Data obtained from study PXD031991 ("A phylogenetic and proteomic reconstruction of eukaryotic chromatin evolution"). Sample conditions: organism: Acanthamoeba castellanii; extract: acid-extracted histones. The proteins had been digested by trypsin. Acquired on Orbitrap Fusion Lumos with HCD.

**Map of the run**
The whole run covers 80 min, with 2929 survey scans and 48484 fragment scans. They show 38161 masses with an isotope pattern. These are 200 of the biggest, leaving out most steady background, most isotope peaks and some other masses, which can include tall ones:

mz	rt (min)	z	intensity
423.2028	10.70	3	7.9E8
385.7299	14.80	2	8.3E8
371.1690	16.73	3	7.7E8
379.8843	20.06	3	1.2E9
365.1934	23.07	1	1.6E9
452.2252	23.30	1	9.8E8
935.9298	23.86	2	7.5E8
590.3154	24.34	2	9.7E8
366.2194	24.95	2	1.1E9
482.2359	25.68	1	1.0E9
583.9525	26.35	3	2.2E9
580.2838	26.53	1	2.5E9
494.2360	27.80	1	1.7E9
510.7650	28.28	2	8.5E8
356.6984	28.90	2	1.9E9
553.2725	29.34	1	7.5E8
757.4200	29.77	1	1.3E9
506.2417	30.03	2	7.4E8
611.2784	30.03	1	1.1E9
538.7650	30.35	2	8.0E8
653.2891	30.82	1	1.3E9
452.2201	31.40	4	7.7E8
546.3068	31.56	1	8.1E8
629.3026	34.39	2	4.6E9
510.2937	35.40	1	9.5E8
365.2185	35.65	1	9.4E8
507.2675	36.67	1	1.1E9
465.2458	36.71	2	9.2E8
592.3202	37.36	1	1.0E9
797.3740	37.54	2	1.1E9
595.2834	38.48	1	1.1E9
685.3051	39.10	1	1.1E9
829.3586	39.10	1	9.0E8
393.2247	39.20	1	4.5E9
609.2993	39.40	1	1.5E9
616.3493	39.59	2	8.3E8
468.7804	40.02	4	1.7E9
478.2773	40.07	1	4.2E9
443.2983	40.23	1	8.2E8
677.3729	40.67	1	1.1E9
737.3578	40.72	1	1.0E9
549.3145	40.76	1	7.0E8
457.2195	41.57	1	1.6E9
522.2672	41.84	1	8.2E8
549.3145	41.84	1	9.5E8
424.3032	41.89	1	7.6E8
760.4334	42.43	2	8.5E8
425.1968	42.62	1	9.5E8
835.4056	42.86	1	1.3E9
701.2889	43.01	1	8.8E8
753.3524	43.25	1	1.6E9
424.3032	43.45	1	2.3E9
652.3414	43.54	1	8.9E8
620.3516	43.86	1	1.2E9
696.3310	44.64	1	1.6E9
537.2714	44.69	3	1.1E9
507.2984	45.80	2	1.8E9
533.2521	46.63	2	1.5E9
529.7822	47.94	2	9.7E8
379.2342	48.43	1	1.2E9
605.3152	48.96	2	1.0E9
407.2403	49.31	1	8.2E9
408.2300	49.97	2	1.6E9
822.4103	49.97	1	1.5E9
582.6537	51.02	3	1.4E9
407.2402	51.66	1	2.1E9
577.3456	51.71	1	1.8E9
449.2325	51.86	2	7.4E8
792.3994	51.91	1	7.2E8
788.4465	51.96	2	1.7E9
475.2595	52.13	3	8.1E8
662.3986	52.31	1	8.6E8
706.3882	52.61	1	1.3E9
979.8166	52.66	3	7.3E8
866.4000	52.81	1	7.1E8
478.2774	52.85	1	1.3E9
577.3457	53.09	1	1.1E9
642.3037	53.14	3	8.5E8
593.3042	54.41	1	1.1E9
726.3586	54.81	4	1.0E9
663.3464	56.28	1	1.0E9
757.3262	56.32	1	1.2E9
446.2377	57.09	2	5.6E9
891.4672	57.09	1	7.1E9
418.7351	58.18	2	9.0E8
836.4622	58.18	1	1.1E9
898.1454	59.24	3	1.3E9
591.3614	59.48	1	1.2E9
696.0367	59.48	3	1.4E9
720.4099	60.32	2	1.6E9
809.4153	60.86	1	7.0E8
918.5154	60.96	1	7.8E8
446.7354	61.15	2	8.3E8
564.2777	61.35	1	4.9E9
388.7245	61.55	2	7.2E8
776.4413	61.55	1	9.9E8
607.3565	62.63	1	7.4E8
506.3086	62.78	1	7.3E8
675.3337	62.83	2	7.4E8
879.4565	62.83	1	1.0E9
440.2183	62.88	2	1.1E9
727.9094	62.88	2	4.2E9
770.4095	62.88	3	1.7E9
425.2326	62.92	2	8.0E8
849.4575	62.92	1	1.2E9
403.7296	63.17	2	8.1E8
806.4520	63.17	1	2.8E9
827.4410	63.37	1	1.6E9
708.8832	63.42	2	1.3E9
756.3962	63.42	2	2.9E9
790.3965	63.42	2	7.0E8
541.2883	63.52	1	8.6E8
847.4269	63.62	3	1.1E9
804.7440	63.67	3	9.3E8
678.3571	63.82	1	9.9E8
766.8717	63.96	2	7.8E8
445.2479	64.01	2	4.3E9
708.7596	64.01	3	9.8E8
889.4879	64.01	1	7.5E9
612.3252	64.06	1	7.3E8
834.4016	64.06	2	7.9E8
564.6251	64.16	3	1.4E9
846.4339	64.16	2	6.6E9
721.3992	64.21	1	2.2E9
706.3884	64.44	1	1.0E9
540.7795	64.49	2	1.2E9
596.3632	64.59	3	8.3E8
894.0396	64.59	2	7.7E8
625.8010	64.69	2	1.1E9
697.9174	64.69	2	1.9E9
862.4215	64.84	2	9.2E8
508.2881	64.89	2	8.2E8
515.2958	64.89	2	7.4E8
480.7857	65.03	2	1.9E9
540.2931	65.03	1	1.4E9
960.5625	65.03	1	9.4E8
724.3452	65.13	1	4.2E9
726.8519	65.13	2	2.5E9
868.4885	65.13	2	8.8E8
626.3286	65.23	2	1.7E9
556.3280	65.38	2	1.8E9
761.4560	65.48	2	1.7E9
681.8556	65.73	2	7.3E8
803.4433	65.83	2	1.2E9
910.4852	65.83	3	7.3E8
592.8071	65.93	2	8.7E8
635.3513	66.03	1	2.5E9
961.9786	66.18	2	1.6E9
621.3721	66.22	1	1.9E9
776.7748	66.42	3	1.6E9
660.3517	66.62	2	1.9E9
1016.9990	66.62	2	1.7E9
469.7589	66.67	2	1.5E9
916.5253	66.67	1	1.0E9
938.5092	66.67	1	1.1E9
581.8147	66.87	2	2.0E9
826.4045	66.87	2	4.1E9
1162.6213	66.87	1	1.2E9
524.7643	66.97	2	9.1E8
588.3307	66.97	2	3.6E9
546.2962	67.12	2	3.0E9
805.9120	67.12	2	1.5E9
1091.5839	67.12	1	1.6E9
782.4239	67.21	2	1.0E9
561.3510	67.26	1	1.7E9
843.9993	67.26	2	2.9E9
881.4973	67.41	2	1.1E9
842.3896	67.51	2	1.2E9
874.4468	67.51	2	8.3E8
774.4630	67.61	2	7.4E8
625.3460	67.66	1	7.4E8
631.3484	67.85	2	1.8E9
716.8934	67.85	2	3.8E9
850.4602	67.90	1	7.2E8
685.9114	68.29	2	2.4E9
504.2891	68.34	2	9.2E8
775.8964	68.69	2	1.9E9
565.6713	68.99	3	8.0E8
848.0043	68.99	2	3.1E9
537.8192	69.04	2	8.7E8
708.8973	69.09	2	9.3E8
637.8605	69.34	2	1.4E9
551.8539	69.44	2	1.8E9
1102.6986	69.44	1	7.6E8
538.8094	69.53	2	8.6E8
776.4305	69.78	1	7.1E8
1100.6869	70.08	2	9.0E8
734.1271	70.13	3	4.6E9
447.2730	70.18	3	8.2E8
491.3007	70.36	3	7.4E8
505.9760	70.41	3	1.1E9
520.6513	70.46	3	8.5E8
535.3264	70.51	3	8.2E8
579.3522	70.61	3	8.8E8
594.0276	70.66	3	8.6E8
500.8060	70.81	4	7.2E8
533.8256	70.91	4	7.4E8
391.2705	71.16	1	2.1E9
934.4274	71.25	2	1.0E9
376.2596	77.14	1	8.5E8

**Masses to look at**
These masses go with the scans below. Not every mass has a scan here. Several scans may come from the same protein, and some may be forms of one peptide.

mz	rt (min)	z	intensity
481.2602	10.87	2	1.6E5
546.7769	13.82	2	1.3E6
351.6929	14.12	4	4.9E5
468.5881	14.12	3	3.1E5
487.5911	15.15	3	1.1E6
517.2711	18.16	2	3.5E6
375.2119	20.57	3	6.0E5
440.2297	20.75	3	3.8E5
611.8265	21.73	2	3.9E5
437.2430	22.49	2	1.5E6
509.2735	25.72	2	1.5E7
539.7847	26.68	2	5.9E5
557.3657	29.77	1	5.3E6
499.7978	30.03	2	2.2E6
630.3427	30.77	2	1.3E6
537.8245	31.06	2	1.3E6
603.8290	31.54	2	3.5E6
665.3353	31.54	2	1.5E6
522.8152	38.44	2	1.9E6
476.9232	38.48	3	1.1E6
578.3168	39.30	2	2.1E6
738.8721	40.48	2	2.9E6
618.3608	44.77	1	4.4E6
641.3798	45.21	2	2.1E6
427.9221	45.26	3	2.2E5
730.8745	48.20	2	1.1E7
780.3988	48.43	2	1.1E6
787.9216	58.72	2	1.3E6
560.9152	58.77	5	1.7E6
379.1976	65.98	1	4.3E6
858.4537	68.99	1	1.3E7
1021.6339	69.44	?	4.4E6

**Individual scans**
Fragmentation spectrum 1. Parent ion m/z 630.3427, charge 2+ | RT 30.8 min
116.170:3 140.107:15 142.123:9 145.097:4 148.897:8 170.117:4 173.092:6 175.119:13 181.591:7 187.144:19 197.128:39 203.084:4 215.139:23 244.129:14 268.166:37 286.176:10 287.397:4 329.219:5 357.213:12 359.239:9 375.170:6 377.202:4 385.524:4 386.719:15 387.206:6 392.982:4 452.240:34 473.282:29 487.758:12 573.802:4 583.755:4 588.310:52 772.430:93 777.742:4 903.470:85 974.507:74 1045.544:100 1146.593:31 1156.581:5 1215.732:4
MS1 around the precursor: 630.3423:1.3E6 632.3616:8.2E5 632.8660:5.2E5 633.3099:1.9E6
Interpretation: ITAAMK[Propionyl]DNK[Propionyl]R, probability 90%
Peak annotations:
175.119: y1 +R
359.239: y2 +K[Propionyl]
473.282: y3 +N
588.310: y4 +D
772.430: y5 +K[Propionyl]
386.719: y5++
903.470: y6 +M
452.240: y6++
974.507: y7 +A
487.758: y7++
1045.544: y8 +A
1146.593: y9 +T
573.802: y9++
215.139: b2 +IT
286.176: b3 +A
357.213: b4 +A
197.128: b2-H2O
268.166: b3-H2O
187.144: a2
329.219: a4
145.097: internal TA-CO
173.092: internal TA
203.084: internal AM
244.129: internal TAA
375.170: internal TAAM
387.206: internal AMK[Propionyl]

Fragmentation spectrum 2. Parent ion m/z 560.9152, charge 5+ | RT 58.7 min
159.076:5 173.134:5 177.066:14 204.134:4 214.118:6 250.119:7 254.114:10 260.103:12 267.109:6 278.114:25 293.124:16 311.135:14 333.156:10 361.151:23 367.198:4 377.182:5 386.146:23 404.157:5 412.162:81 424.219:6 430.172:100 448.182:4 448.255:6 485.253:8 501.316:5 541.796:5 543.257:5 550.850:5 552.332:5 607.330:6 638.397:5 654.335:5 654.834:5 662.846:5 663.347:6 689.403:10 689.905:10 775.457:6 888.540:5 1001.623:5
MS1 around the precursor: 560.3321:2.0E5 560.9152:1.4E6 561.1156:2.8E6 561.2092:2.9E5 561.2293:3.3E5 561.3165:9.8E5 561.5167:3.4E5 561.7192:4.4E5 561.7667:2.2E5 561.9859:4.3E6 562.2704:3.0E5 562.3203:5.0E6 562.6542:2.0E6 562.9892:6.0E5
Interpretation: KGDESNKPLLNQVNYVLLHLHLAGK, probability 90%
Peak annotations:
204.134: y2 +GK
638.397: y6
775.457: y7 +H
888.540: y8 +L
1001.623: y9 +L
501.316: y9++
550.850: y10++ +V
689.403: y12++ +NY
485.253: b9++
541.796: b10++ +L
662.846: b12++ +NQ
654.335: b12-NH3++
654.834: b12-NH3++ iso1
663.347: b12++ iso1
689.905: y12++ iso1

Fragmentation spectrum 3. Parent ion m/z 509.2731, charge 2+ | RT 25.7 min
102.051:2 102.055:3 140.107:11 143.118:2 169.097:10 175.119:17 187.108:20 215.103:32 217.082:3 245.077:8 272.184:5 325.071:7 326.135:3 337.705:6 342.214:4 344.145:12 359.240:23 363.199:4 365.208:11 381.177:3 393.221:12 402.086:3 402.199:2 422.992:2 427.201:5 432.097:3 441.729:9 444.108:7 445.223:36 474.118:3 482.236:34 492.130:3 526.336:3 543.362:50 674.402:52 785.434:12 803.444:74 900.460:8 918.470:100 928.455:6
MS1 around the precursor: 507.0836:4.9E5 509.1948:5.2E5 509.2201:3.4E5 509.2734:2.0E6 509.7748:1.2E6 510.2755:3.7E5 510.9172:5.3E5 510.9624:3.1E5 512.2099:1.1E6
Interpretation: VDEMK[Propionyl]K[Propionyl]R, probability 90%
Peak annotations:
175.119: y1 +R
359.240: y2 +K[Propionyl]
543.362: y3 +K[Propionyl]
674.402: y4 +M
337.705: y4++
803.444: y5 +E
918.470: y6 +D
215.103: b2 +VD
344.145: b3 +E
342.214: y2-NH3
526.336: y3-NH3
785.434: y5-H2O
393.221: y5-H2O++
900.460: y6-H2O
326.135: b3-H2O
187.108: a2
217.082: internal DE-CO
245.077: internal DE
102.055: Imm-E

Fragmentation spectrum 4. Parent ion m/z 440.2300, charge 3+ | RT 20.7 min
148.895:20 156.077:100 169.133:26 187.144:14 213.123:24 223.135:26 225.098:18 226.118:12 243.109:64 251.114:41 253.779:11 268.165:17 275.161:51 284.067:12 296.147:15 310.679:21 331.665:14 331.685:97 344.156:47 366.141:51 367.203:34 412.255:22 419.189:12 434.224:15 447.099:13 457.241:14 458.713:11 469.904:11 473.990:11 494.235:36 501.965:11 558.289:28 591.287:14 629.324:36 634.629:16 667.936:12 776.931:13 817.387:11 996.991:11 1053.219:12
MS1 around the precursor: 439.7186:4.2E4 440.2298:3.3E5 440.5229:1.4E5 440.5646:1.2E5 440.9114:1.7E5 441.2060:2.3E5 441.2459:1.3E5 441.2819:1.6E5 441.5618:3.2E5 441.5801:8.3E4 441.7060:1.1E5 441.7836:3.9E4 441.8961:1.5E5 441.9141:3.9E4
Interpretation: GHDK[Propionyl]PVATLTSH, probability 90%
Peak annotations:
156.077: y1 +H
243.109: y2 +S
344.156: y3 +T
457.241: y4 +L
558.289: y5 +T
629.324: y6 +A
494.235: b4
591.287: b5 +P
296.147: b5++
225.098: y2-H2O
434.224: prec-H2O+++
268.165: internal PVA

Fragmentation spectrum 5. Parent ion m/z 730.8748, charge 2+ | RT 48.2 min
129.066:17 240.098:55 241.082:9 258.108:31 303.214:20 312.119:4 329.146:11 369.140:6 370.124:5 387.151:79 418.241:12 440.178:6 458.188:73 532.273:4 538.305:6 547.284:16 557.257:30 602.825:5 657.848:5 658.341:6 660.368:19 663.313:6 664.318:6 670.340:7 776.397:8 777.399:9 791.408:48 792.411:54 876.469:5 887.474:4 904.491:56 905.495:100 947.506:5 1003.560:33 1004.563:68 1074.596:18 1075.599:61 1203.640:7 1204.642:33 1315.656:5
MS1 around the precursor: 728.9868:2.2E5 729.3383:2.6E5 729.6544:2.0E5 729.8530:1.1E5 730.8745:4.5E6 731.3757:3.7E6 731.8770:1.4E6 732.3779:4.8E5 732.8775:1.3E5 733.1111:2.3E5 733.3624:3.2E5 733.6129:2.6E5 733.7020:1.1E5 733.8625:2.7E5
Interpretation: [Acetyl]-SQEAVIMIEDRK, probability 99%
Peak annotations:
303.214: y2 +RK
418.241: y3 +D
547.284: y4 +E
660.368: y5 +I
791.408: y6 +M
904.491: y7 +I
1003.560: y8 +V
1074.596: y9 +A
1203.640: y10 +E
258.108: b2 +[Acetyl]-SQ
387.151: b3 +E
458.188: b4 +A
557.257: b5 +V
670.340: b6 +I
240.098: b2-H2O
241.082: b2-NH3
369.140: b3-H2O
370.124: b3-NH3
440.178: b4-H2O
329.146: internal QEA

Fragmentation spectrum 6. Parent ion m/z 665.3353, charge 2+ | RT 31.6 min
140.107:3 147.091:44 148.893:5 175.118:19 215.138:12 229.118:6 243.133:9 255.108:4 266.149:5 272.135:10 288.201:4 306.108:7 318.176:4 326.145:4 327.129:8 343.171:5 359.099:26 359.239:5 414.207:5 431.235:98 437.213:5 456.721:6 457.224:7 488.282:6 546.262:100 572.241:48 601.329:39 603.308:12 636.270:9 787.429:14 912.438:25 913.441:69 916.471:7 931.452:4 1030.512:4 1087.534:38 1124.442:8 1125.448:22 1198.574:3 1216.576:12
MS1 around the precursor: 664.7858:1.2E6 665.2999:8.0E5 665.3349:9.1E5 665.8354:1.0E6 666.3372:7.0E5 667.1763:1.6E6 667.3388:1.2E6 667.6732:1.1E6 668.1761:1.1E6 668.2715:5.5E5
Interpretation: IEGNEK[Propionyl]DELAR, probability 90%
Peak annotations:
175.118: y1 +R
359.239: y3 +LA
488.282: y4 +E
603.308: y5 +D
787.429: y6 +K[Propionyl]
916.471: y7 +E
1030.512: y8 +N
1087.534: y9 +G
1216.576: y10 +E
243.133: b2 +IE
1198.574: y10-H2O
215.138: a2

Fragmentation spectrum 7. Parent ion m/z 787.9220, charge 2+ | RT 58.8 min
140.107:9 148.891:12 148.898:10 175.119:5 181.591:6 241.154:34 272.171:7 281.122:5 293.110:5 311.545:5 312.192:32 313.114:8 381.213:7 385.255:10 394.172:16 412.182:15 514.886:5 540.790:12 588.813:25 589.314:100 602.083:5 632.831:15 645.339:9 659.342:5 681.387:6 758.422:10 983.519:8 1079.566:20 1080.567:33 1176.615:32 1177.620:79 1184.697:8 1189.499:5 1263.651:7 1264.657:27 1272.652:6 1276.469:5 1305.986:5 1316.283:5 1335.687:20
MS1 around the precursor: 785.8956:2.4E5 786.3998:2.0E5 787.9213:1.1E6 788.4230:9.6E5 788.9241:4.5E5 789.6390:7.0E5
Interpretation: [Acetyl]-VVASPPSHLMELPR, probability 99%
Peak annotations:
175.119: y1 +R
272.171: y2 +P
385.255: y3 +L
645.339: y5 +ME
758.422: y6 +L
1079.566: y9 +PSH
1176.615: y10 +P
588.813: y10++
1263.651: y11 +S
241.154: b2 +[Acetyl]-VV
312.192: b3 +A
381.213: b4-H2O

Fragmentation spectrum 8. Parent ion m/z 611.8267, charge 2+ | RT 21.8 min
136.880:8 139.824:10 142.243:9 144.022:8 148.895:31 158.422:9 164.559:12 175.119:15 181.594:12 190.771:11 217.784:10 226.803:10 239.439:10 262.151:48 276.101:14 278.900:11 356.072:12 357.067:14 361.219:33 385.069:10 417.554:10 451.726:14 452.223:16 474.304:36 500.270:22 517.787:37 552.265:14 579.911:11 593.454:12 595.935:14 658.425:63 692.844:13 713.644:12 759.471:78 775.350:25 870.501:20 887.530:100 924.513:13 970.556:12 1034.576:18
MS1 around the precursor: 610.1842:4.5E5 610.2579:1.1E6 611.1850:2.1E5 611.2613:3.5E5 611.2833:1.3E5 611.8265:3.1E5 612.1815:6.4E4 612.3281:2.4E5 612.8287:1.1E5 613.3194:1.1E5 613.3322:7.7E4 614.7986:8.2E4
Interpretation: TSM[Oxidation]QTK[Propionyl]IVSR, probability 90%
Peak annotations:
175.119: y1 +R
262.151: y2 +S
361.219: y3 +V
474.304: y4 +I
658.425: y5 +K[Propionyl]
759.471: y6 +T
887.530: y7 +Q
517.787: y8++ +M[Oxidation]
870.501: y7-NH3
276.101: internal M[Oxidation]Q

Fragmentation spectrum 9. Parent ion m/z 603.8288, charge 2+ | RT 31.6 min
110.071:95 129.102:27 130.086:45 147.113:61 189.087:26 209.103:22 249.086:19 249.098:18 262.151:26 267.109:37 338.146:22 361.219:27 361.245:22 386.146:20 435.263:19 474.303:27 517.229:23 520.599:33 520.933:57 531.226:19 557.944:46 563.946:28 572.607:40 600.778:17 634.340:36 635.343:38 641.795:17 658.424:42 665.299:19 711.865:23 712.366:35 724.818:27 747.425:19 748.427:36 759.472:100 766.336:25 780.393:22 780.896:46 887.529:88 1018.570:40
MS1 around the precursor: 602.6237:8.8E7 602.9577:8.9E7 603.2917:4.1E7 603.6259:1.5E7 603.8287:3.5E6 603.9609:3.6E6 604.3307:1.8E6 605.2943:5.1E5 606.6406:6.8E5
Against scan 8, this peptide measures about 16.00 Da lighter. Shared peaks include that scan's y2, y3, y4, y5, y6 and y7.
Interpretation: TSMQTK[Propionyl]IVSR, probability 90%
Peak annotations:
262.151: y2 +SR
361.219: y3 +V
474.303: y4 +I
658.424: y5 +K[Propionyl]
759.472: y6 +T
887.529: y7 +Q
1018.570: y8 +M
189.087: b2 +TS
435.263: y7-H2O++
531.226: b5-H2O

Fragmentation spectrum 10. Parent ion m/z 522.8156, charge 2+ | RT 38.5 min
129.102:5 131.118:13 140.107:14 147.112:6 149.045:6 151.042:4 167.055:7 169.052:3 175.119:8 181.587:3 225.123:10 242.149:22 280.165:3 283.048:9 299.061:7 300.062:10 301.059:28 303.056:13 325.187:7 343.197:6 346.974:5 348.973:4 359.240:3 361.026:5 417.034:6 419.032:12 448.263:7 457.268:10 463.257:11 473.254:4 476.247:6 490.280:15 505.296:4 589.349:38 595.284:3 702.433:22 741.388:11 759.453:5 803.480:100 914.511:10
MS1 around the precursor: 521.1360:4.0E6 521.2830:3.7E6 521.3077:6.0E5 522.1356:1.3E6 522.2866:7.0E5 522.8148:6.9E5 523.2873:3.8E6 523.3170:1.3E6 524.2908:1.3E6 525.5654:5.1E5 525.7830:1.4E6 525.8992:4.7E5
Interpretation: LQTIVMK[Propionyl]R, probability 90%
Peak annotations:
175.119: y1 +R
359.240: y2 +K[Propionyl]
490.280: y3 +M
589.349: y4 +V
702.433: y5 +I
803.480: y6 +T
242.149: b2 +LQ
343.197: b3 +T
473.254: y3-NH3
914.511: y7-NH3
457.268: y7-H2O++
225.123: b2-NH3
325.187: b3-H2O

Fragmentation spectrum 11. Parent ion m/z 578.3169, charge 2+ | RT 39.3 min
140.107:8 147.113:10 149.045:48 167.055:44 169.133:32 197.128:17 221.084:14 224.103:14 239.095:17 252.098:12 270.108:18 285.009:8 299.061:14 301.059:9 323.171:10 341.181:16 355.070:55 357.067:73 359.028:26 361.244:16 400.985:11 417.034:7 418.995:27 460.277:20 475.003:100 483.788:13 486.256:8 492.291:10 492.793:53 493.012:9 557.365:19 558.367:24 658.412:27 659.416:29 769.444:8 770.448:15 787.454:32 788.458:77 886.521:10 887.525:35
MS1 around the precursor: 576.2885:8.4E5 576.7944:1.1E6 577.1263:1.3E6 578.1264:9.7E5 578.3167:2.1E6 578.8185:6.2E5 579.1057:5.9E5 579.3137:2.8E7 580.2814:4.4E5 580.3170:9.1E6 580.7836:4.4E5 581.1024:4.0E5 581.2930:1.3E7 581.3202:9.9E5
Interpretation: DGPVETPVTIK, probability 99%
Peak annotations:
147.113: y1 +K
361.244: y3 +TI
557.365: y5 +PV
658.412: y6 +T
787.454: y7 +E
886.521: y8 +V
492.291: y9++ +P
270.108: b3 +DGP
769.444: y7-H2O
252.098: b3-H2O

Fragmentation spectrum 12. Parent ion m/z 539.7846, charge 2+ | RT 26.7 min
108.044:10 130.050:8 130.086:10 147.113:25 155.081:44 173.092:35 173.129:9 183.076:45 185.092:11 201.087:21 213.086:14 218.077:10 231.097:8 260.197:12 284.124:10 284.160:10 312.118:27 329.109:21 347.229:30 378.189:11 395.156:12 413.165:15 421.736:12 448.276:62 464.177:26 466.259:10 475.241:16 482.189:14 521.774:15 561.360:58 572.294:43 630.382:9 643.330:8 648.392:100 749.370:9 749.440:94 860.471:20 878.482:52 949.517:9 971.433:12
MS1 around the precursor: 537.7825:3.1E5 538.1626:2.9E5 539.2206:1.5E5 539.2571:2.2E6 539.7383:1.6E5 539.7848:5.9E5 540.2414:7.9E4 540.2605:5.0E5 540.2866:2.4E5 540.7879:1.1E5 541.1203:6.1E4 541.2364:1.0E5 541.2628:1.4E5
Interpretation: EAETSLTSIK, probability 99%
Peak annotations:
147.113: y1 +K
260.197: y2 +I
347.229: y3 +S
448.276: y4 +T
561.360: y5 +L
648.392: y6 +S
749.440: y7 +T
878.482: y8 +E
949.517: y9 +A
201.087: b2 +EA
130.086: y1-NH3
630.382: y6-H2O
860.471: y8-H2O
466.259: y9-H2O++
183.076: b2-H2O
312.118: b3-H2O
413.165: b4-H2O
173.092: a2
213.086: internal ET-H2O
231.097: internal ET

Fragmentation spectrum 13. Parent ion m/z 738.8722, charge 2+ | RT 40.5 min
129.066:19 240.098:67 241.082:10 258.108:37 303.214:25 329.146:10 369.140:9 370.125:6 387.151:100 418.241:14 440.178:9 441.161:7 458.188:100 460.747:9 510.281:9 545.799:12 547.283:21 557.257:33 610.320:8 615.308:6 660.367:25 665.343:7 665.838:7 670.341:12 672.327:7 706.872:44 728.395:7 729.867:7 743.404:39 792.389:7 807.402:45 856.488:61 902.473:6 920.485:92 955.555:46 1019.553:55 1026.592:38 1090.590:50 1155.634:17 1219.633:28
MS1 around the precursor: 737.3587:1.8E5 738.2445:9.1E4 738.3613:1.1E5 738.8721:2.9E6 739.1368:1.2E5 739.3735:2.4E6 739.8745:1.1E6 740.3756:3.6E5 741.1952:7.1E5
Against scan 5, this peptide measures about 15.99 Da heavier. Shared peaks include scan 5's b3, b4, b5, b6, y2, y3, y4 and y5. Moved by the same mass: that scan's y6 to 807.402, y7 to 920.485, y8 to 1019.553, y9 to 1090.590, y10 to 1219.633.
Interpretation: [Acetyl]-SQEAVIM[Oxidation]IEDRK, probability 99%
Peak annotations:
303.214: y2 +RK
418.241: y3 +D
547.283: y4 +E
660.367: y5 +I
807.402: y6 +M[Oxidation]
920.485: y7 +I
460.747: y7++
1019.553: y8 +V
510.281: y8++
1090.590: y9 +A
545.799: y9++
1219.633: y10 +E
610.320: y10++
258.108: b2 +[Acetyl]-SQ
387.151: b3 +E
458.188: b4 +A
557.257: b5 +V
670.341: b6 +I
743.404: y6-CH4SO
856.488: y7-CH4SO
902.473: y7-H2O
955.555: y8-CH4SO
1026.592: y9-CH4SO
1155.634: y10-CH4SO
665.343: y11-H2O++
665.838: y11-NH3++
240.098: b2-H2O
241.082: b2-NH3
369.140: b3-H2O
370.125: b3-NH3
440.178: b4-H2O
441.161: b4-NH3
706.872: prec-CH4SO++
729.867: prec-H2O++
329.146: internal QEA

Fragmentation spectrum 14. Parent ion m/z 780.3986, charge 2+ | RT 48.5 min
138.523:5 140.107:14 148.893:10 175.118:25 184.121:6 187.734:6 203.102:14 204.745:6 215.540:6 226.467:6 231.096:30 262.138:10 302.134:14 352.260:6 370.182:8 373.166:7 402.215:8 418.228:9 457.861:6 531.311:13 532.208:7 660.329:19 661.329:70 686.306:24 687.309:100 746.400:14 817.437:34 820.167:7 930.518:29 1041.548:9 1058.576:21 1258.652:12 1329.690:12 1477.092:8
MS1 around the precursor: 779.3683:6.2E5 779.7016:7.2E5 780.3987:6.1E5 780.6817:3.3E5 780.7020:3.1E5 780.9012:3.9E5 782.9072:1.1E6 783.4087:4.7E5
Interpretation: TEAAEQIASQLGVDK, probability 99%
Peak annotations:
262.138: y2 +DK
418.228: y4 +GV
531.311: y5 +L
746.400: y7 +SQ
817.437: y8 +A
930.518: y9 +I
1058.576: y10 +Q
1258.652: y12 +AE
1329.690: y13 +A
231.096: b2 +TE
302.134: b3 +A
373.166: b4 +A
1041.548: y10-NH3
203.102: a2

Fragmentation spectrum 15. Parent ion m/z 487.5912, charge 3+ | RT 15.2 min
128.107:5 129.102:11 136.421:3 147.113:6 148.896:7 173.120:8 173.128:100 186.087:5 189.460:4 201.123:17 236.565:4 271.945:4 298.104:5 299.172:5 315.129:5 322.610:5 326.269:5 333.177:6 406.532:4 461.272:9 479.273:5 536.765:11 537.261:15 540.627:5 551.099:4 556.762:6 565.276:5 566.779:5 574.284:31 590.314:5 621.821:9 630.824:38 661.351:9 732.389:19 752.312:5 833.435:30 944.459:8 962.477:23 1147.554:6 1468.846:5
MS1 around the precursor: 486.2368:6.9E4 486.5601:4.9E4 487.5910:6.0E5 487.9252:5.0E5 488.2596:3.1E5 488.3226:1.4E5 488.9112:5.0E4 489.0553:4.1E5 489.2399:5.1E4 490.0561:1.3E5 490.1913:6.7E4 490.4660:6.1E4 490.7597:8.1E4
Interpretation: TVLGQETAAEKGEK, probability 99%
Peak annotations:
147.113: y1 +K
333.177: y3 +GE
461.272: y4 +K
590.314: y5 +E
661.351: y6 +A
732.389: y7 +A
833.435: y8 +T
962.477: y9 +E
1147.554: y11 +GQ
574.284: y11++
630.824: y12++ +L
201.123: b2 +TV
129.102: y1-H2O
944.459: y9-H2O
536.765: y10-H2O++
537.261: y10-NH3++
565.276: y11-H2O++
621.821: y12-H2O++
173.128: a2
186.087: internal GQ
299.172: internal LGQ
315.129: internal GQE

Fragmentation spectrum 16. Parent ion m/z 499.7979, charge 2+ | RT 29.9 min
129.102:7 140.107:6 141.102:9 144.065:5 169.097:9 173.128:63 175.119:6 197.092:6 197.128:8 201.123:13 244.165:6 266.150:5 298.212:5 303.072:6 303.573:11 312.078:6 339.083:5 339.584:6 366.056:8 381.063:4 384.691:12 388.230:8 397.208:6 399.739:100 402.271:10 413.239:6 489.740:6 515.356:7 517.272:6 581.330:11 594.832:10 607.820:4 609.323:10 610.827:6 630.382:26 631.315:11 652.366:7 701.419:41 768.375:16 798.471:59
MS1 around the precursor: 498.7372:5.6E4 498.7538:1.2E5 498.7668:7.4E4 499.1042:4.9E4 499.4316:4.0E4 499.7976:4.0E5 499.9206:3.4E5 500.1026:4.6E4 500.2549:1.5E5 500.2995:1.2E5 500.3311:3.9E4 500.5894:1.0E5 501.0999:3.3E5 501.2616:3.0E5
Interpretation: TVPADLK[Propionyl]AK, probability 60%; or TVPADLKAK[Propionyl], probability 30%
The peaks do not settle the modification site.
Peak annotations for the leading candidate:
402.271: y3 +K[Propionyl]AK
515.356: y4 +L
630.382: y5 +D
701.419: y6 +A
798.471: y7 +P
399.739: y7++
201.123: b2 +TV
129.102: y1-H2O
173.128: a2
141.102: internal PA-CO
169.097: internal PA
197.128: internal VP
298.212: internal LK[Propionyl]
397.208: internal PADL
413.239: internal DLK[Propionyl]
581.330: internal PADLK[Propionyl]
652.366: internal PADLK[Propionyl]A

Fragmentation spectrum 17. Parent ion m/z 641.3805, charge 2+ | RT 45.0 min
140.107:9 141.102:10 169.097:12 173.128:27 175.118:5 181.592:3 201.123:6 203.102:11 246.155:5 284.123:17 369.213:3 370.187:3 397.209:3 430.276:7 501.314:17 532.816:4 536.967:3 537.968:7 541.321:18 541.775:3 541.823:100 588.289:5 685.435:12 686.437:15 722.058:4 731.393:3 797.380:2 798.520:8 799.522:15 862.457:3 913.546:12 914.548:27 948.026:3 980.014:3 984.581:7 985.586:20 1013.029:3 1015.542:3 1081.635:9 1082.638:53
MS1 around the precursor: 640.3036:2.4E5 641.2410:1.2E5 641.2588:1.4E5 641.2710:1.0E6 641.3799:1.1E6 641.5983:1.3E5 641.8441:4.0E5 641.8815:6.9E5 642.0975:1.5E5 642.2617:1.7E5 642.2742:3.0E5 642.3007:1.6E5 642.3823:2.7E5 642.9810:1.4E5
Interpretation: TVPADLK[Propionyl]AK[Propionyl]AR, probability 90%
Peak annotations:
175.118: y1 +R
246.155: y2 +A
430.276: y3 +K[Propionyl]
501.314: y4 +A
685.435: y5 +K[Propionyl]
798.520: y6 +L
913.546: y7 +D
984.581: y8 +A
1081.635: y9 +P
541.321: y9++
201.123: b2 +TV
369.213: b4 +PA
173.128: a2
284.123: internal PAD
397.209: internal PADL

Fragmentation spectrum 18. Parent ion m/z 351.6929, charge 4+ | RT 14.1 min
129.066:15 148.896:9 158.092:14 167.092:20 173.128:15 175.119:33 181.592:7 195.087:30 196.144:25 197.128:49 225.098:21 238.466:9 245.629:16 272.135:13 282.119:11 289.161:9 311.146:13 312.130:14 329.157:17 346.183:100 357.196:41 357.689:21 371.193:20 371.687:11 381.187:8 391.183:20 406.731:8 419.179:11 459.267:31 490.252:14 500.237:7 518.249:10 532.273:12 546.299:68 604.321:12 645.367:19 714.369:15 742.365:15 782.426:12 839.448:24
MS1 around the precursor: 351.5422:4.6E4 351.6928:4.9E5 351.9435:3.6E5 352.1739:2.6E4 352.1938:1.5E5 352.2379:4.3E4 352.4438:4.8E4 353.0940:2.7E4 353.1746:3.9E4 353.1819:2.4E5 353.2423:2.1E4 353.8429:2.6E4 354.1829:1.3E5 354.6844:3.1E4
Interpretation: QIVSHGHVSIGNR, probability 99%
Peak annotations:
175.119: y1 +R
289.161: y2 +N
346.183: y3 +G
459.267: y4 +I
546.299: y5 +S
645.367: y6 +V
782.426: y7 +H
839.448: y8 +G
532.273: y10++ +SH
158.092: y1-NH3
272.135: y2-NH3
329.157: y3-NH3
604.321: b6-H2O
742.365: b7-NH3
371.193: b7-H2O++
371.687: b7-NH3++
167.092: internal HG-CO
195.087: internal HG
225.098: internal SH
282.119: internal SHG
381.187: internal VSHG
419.179: internal SHGH

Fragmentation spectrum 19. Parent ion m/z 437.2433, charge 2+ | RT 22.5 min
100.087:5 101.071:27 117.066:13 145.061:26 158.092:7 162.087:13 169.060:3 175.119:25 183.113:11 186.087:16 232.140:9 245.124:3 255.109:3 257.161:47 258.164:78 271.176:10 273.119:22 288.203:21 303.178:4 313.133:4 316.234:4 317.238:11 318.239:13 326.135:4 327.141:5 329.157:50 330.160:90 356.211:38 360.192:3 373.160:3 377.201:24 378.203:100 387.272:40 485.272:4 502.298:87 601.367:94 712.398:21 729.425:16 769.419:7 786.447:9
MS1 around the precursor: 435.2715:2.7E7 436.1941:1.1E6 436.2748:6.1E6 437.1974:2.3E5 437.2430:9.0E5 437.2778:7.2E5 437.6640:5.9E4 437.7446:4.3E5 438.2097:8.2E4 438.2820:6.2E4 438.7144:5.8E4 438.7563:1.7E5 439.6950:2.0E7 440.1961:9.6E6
Interpretation: SGQVDVLR, probability 99%
Peak annotations:
175.119: y1 +R
288.203: y2 +L
387.272: y3 +V
502.298: y4 +D
601.367: y5 +V
729.425: y6 +Q
786.447: y7 +G
145.061: b2 +SG
273.119: b3 +Q
158.092: y1-NH3
271.176: y2-NH3
485.272: y4-NH3
712.398: y6-NH3
356.211: y6-H2O++
769.419: y7-NH3
255.109: b3-H2O
117.066: a2
245.124: a3
186.087: internal GQ
101.071: Imm-Q

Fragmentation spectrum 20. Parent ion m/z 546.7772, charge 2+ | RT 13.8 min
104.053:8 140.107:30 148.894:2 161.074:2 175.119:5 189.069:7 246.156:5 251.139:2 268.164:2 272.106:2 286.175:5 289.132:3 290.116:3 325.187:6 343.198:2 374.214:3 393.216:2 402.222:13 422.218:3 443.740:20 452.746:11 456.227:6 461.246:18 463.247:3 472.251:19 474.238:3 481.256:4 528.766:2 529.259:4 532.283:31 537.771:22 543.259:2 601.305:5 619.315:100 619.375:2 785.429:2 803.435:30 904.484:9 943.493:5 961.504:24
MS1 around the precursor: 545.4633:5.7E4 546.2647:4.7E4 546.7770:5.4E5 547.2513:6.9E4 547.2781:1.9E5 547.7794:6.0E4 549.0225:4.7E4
Interpretation: MGTK[Propionyl]SASQAR, probability 90%
Peak annotations:
175.119: y1 +R
246.156: y2 +A
374.214: y3 +Q
461.246: y4 +S
532.283: y5 +A
619.315: y6 +S
803.435: y7 +K[Propionyl]
402.222: y7++
904.484: y8 +T
452.746: y8++
961.504: y9 +G
481.256: y9++
189.069: b2 +MG
290.116: b3 +T
474.238: b4 +K[Propionyl]
601.305: y6-H2O
785.429: y7-H2O
393.216: y7-H2O++
443.740: y8-H2O++
943.493: y9-H2O
472.251: y9-H2O++
272.106: b3-H2O
456.227: b4-H2O
543.259: b5-H2O
161.074: a2
537.771: prec-H2O++
268.164: internal TK[Propionyl]-H2O
286.175: internal TK[Propionyl]
325.187: internal GTK[Propionyl]-H2O
343.198: internal GTK[Propionyl]
104.053: Imm-M

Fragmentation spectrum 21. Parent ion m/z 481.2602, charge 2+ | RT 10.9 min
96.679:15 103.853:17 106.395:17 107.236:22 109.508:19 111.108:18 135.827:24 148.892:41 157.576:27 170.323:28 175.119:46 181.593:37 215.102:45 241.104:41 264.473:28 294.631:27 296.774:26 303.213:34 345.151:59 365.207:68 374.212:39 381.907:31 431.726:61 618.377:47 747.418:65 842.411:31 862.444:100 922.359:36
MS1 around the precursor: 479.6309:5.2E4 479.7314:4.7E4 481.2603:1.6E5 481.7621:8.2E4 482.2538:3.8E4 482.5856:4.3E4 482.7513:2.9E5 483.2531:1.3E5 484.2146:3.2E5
Compared with scan 3, the neutral mass is about 56.03 Da lighter. Recurring here: that scan's b2 and y1. Moved by the same mass: scan 3's y2 to 303.213, y4 to 618.377, y5 to 747.418, y6 to 862.444.
Interpretation: VDEMK[Propionyl]KR, probability 85%; or something unlisted, probability 15%
Peak annotations:
175.119: y1 +R
303.213: y2 +K
618.377: y4 +MK[Propionyl]
747.418: y5 +E
374.212: y5++
862.444: y6 +D
431.726: y6++
215.102: b2 +VD
365.207: y5-H2O++

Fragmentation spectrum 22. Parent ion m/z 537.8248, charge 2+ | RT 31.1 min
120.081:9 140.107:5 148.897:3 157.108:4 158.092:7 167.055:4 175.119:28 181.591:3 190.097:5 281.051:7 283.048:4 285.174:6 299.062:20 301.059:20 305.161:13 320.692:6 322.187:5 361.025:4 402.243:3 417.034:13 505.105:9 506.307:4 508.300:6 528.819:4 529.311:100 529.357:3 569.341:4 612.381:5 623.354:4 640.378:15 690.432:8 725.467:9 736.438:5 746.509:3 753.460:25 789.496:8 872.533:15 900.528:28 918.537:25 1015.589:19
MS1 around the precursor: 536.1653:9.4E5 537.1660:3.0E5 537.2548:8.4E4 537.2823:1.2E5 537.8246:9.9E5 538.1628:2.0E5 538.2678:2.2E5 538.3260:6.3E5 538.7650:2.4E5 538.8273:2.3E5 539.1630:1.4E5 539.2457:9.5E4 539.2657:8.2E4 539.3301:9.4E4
Interpretation: REVK[Propionyl]ALFR, probability 90%
Peak annotations:
175.119: y1 +R
322.187: y2 +F
506.307: y4 +AL
690.432: y5 +K[Propionyl]
789.496: y6 +V
918.537: y7 +E
569.341: b4
285.174: b4++
640.378: b5 +A
320.692: b5++
753.460: b6 +L
900.528: b7 +F
157.108: y1-H2O
158.092: y1-NH3
305.161: y2-NH3
623.354: b5-NH3
736.438: b6-NH3
612.381: a5
725.467: a6
872.533: a7
528.819: prec-H2O++
529.311: prec-NH3++
120.081: Imm-F

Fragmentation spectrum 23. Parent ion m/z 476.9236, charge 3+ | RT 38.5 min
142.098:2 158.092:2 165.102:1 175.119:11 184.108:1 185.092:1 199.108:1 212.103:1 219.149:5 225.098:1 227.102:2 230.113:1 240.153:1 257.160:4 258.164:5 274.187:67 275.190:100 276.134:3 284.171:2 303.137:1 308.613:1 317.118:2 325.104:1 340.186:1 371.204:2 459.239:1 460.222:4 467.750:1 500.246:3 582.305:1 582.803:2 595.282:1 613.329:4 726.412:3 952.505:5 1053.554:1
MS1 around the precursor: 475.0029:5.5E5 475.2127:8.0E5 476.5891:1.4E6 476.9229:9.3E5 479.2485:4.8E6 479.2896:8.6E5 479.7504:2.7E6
Interpretation: VFQTPELLESHK as its M+1 isotope, probability 90%
Peak annotations:
284.171: y2 +HK
371.204: y3 +S
500.246: y4 +E
613.329: y5 +L
726.412: y6 +L
952.505: y8 +PE
1053.554: y9 +T
467.750: y8-H2O++
582.305: y10-H2O++
219.149: a2
582.803: y10-H2O++ iso1

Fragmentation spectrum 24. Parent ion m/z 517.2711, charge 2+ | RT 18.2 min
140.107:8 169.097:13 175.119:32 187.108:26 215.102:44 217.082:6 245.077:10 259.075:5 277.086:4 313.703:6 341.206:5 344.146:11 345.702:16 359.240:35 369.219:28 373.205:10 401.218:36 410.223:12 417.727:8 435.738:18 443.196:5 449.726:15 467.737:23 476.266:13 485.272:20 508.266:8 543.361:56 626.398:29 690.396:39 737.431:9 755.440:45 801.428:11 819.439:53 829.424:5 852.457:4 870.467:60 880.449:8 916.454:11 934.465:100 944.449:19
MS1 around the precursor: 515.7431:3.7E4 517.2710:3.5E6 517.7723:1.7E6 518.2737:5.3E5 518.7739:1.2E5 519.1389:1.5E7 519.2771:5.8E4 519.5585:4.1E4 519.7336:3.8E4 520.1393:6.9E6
Relative to scan 3, the neutral mass is about 16.00 Da heavier. Shared peaks include that scan's b2, b3, y1, y2 and y3. Moved by the same mass, divided by the ion's charge: that scan's y4 to 690.396, y4++ to 345.702, y5 to 819.439, y6 to 934.465.
Interpretation: VDEM[Oxidation]K[Propionyl]K[Propionyl]R, probability 90%
Peak annotations:
175.119: y1 +R
359.240: y2 +K[Propionyl]
543.361: y3 +K[Propionyl]
690.396: y4 +M[Oxidation]
345.702: y4++
819.439: y5 +E
410.223: y5++
934.465: y6 +D
467.737: y6++
215.102: b2 +VD
344.146: b3 +E
626.398: y4-CH4SO
313.703: y4-CH4SO++
755.440: y5-CH4SO
801.428: y5-H2O
401.218: y5-H2O++
870.467: y6-CH4SO
916.454: y6-H2O
435.738: y6-CH4SO++
187.108: a2
485.272: prec-CH4SO++
508.266: prec-H2O++
217.082: internal DE-CO
245.077: internal DE
259.075: internal EM[Oxidation]-H2O
277.086: internal EM[Oxidation]

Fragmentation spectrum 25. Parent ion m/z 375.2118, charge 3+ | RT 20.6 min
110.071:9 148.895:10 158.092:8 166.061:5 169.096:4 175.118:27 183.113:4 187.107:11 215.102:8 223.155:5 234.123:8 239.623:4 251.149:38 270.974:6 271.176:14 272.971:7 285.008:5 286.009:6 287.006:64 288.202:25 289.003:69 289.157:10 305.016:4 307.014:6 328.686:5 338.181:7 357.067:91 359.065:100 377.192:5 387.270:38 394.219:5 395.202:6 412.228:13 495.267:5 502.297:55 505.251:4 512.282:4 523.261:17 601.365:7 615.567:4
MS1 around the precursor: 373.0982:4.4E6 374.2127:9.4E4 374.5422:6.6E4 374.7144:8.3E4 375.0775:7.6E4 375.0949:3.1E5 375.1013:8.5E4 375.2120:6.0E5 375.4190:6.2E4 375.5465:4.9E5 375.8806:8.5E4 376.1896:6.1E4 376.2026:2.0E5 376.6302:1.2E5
Relative to scan 19, this peptide measures about 250.14 Da heavier. Recurring here: that scan's y1, y2, y3, y4 and y5. Moved by the same mass: that scan's b2 to 395.202 (b4 here), b3 to 523.261 (b5 here).
Interpretation: LHSGQVDVLR, probability 99%
Peak annotations:
175.118: y1 +R
288.202: y2 +L
387.270: y3 +V
502.297: y4 +D
601.365: y5 +V
251.149: b2 +LH
338.181: b3 +S
395.202: b4 +G
523.261: b5 +Q
158.092: y1-NH3
271.176: y2-NH3
377.192: b4-H2O
505.251: b5-H2O
223.155: a2
495.267: a5
110.071: Imm-H

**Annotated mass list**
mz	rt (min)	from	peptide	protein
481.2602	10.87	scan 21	VDEMK[Propionyl]KR	Uncharacterized protein (A0A060HSE2)
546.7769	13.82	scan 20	MGTK[Propionyl]SASQAR	rps4p
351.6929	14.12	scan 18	QIVSHGHVSIGNR	rps4p
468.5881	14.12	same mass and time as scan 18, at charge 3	QIVSHGHVSIGNR	rps4p
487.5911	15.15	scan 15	TVLGQETAAEKGEK	Uncharacterized protein (A0A060HSE2)
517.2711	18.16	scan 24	VDEM[Oxidation]K[Propionyl]K[Propionyl]R	Uncharacterized protein (A0A060HSE2)
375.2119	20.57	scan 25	LHSGQVDVLR	Uncharacterized protein (A0A060HMY1)
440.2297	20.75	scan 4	GHDK[Propionyl]PVATLTSH	Uncharacterized protein (A0A060HSE2)
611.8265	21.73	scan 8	TSM[Oxidation]QTK[Propionyl]IVSR	thsA
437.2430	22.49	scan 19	SGQVDVLR	Uncharacterized protein (A0A060HMY1)
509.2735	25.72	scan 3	VDEMK[Propionyl]K[Propionyl]R	Uncharacterized protein (A0A060HSE2)
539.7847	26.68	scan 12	EAETSLTSIK	Uncharacterized protein (A0A060HSE2)
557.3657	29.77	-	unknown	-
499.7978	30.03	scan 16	TVPADLK[Propionyl]AK (site uncertain)	Uncharacterized protein (A0A060HMY1)
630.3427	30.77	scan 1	ITAAMK[Propionyl]DNK[Propionyl]R	Uncharacterized protein (A0A060HFH9)
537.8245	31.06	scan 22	REVK[Propionyl]ALFR	rps24e
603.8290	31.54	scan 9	TSMQTK[Propionyl]IVSR	thsA
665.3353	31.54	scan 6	IEGNEK[Propionyl]DELAR	thsA
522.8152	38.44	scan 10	LQTIVMK[Propionyl]R	rps4p
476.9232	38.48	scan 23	VFQTPELLESHK as its M+1 isotope	C2H2-type domain-containing protein (A0A060HMI3)
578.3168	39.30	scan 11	DGPVETPVTIK	Uncharacterized protein (A0A060HFH9)
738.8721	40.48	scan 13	[Acetyl]-SQEAVIM[Oxidation]IEDRK	rps24e
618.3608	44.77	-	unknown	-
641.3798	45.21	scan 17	TVPADLK[Propionyl]AK[Propionyl]AR	Uncharacterized protein (A0A060HMY1)
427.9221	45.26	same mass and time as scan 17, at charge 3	TVPADLK[Propionyl]AK[Propionyl]AR	Uncharacterized protein (A0A060HMY1)
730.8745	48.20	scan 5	[Acetyl]-SQEAVIMIEDRK	rps24e
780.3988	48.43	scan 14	TEAAEQIASQLGVDK	rps24e
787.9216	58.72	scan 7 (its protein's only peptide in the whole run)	[Acetyl]-VVASPPSHLMELPR	egsA (rests on one peptide)
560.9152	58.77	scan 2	KGDESNKPLLNQVNYVLLHLHLAGK	Uncharacterized protein (A0A060HMY1)
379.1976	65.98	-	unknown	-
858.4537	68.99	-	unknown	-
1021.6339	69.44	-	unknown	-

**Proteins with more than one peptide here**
- Scans 1 and 11: 2 peptides of Uncharacterized protein (NVIE_011380, A0A060HFH9, Nitrososphaera viennensis). These scans cover residues 48-57 and 146-156 of its 192 residues.
- Scans 2, 16, 17, 19 and 25: 5 peptides of Uncharacterized protein (NVIE_022490, A0A060HMY1, Nitrososphaera viennensis). These scans cover residues 11-46 and 60-69 of its 73 residues.
- Scans 3, 4, 12, 15, 21 and 24: 4 peptides of Uncharacterized protein (NVIE_018270, A0A060HSE2, Nitrososphaera viennensis). These scans cover residues 2-13, 37-43, 88-97 and 114-127 of its 143 residues.
- Scans 5, 13, 14 and 22: 3 peptides of 30S ribosomal protein S24e (rps24e, A0A060HRP0, Nitrososphaera viennensis). These scans cover residues 2-13, 20-27 and 36-50 of its 126 residues.
- Scans 6, 8 and 9: 2 peptides of Archaeal thermosome (thsA, A0A060HVX6, Nitrososphaera viennensis). These scans cover residues 150-160 and 164-173 of its 554 residues.
- Scans 10, 18 and 20: 3 peptides of Small ribosomal subunit protein uS4 (rps4p, A0A060HHK3, Nitrososphaera viennensis). These scans cover residues 105-135 of its 175 residues.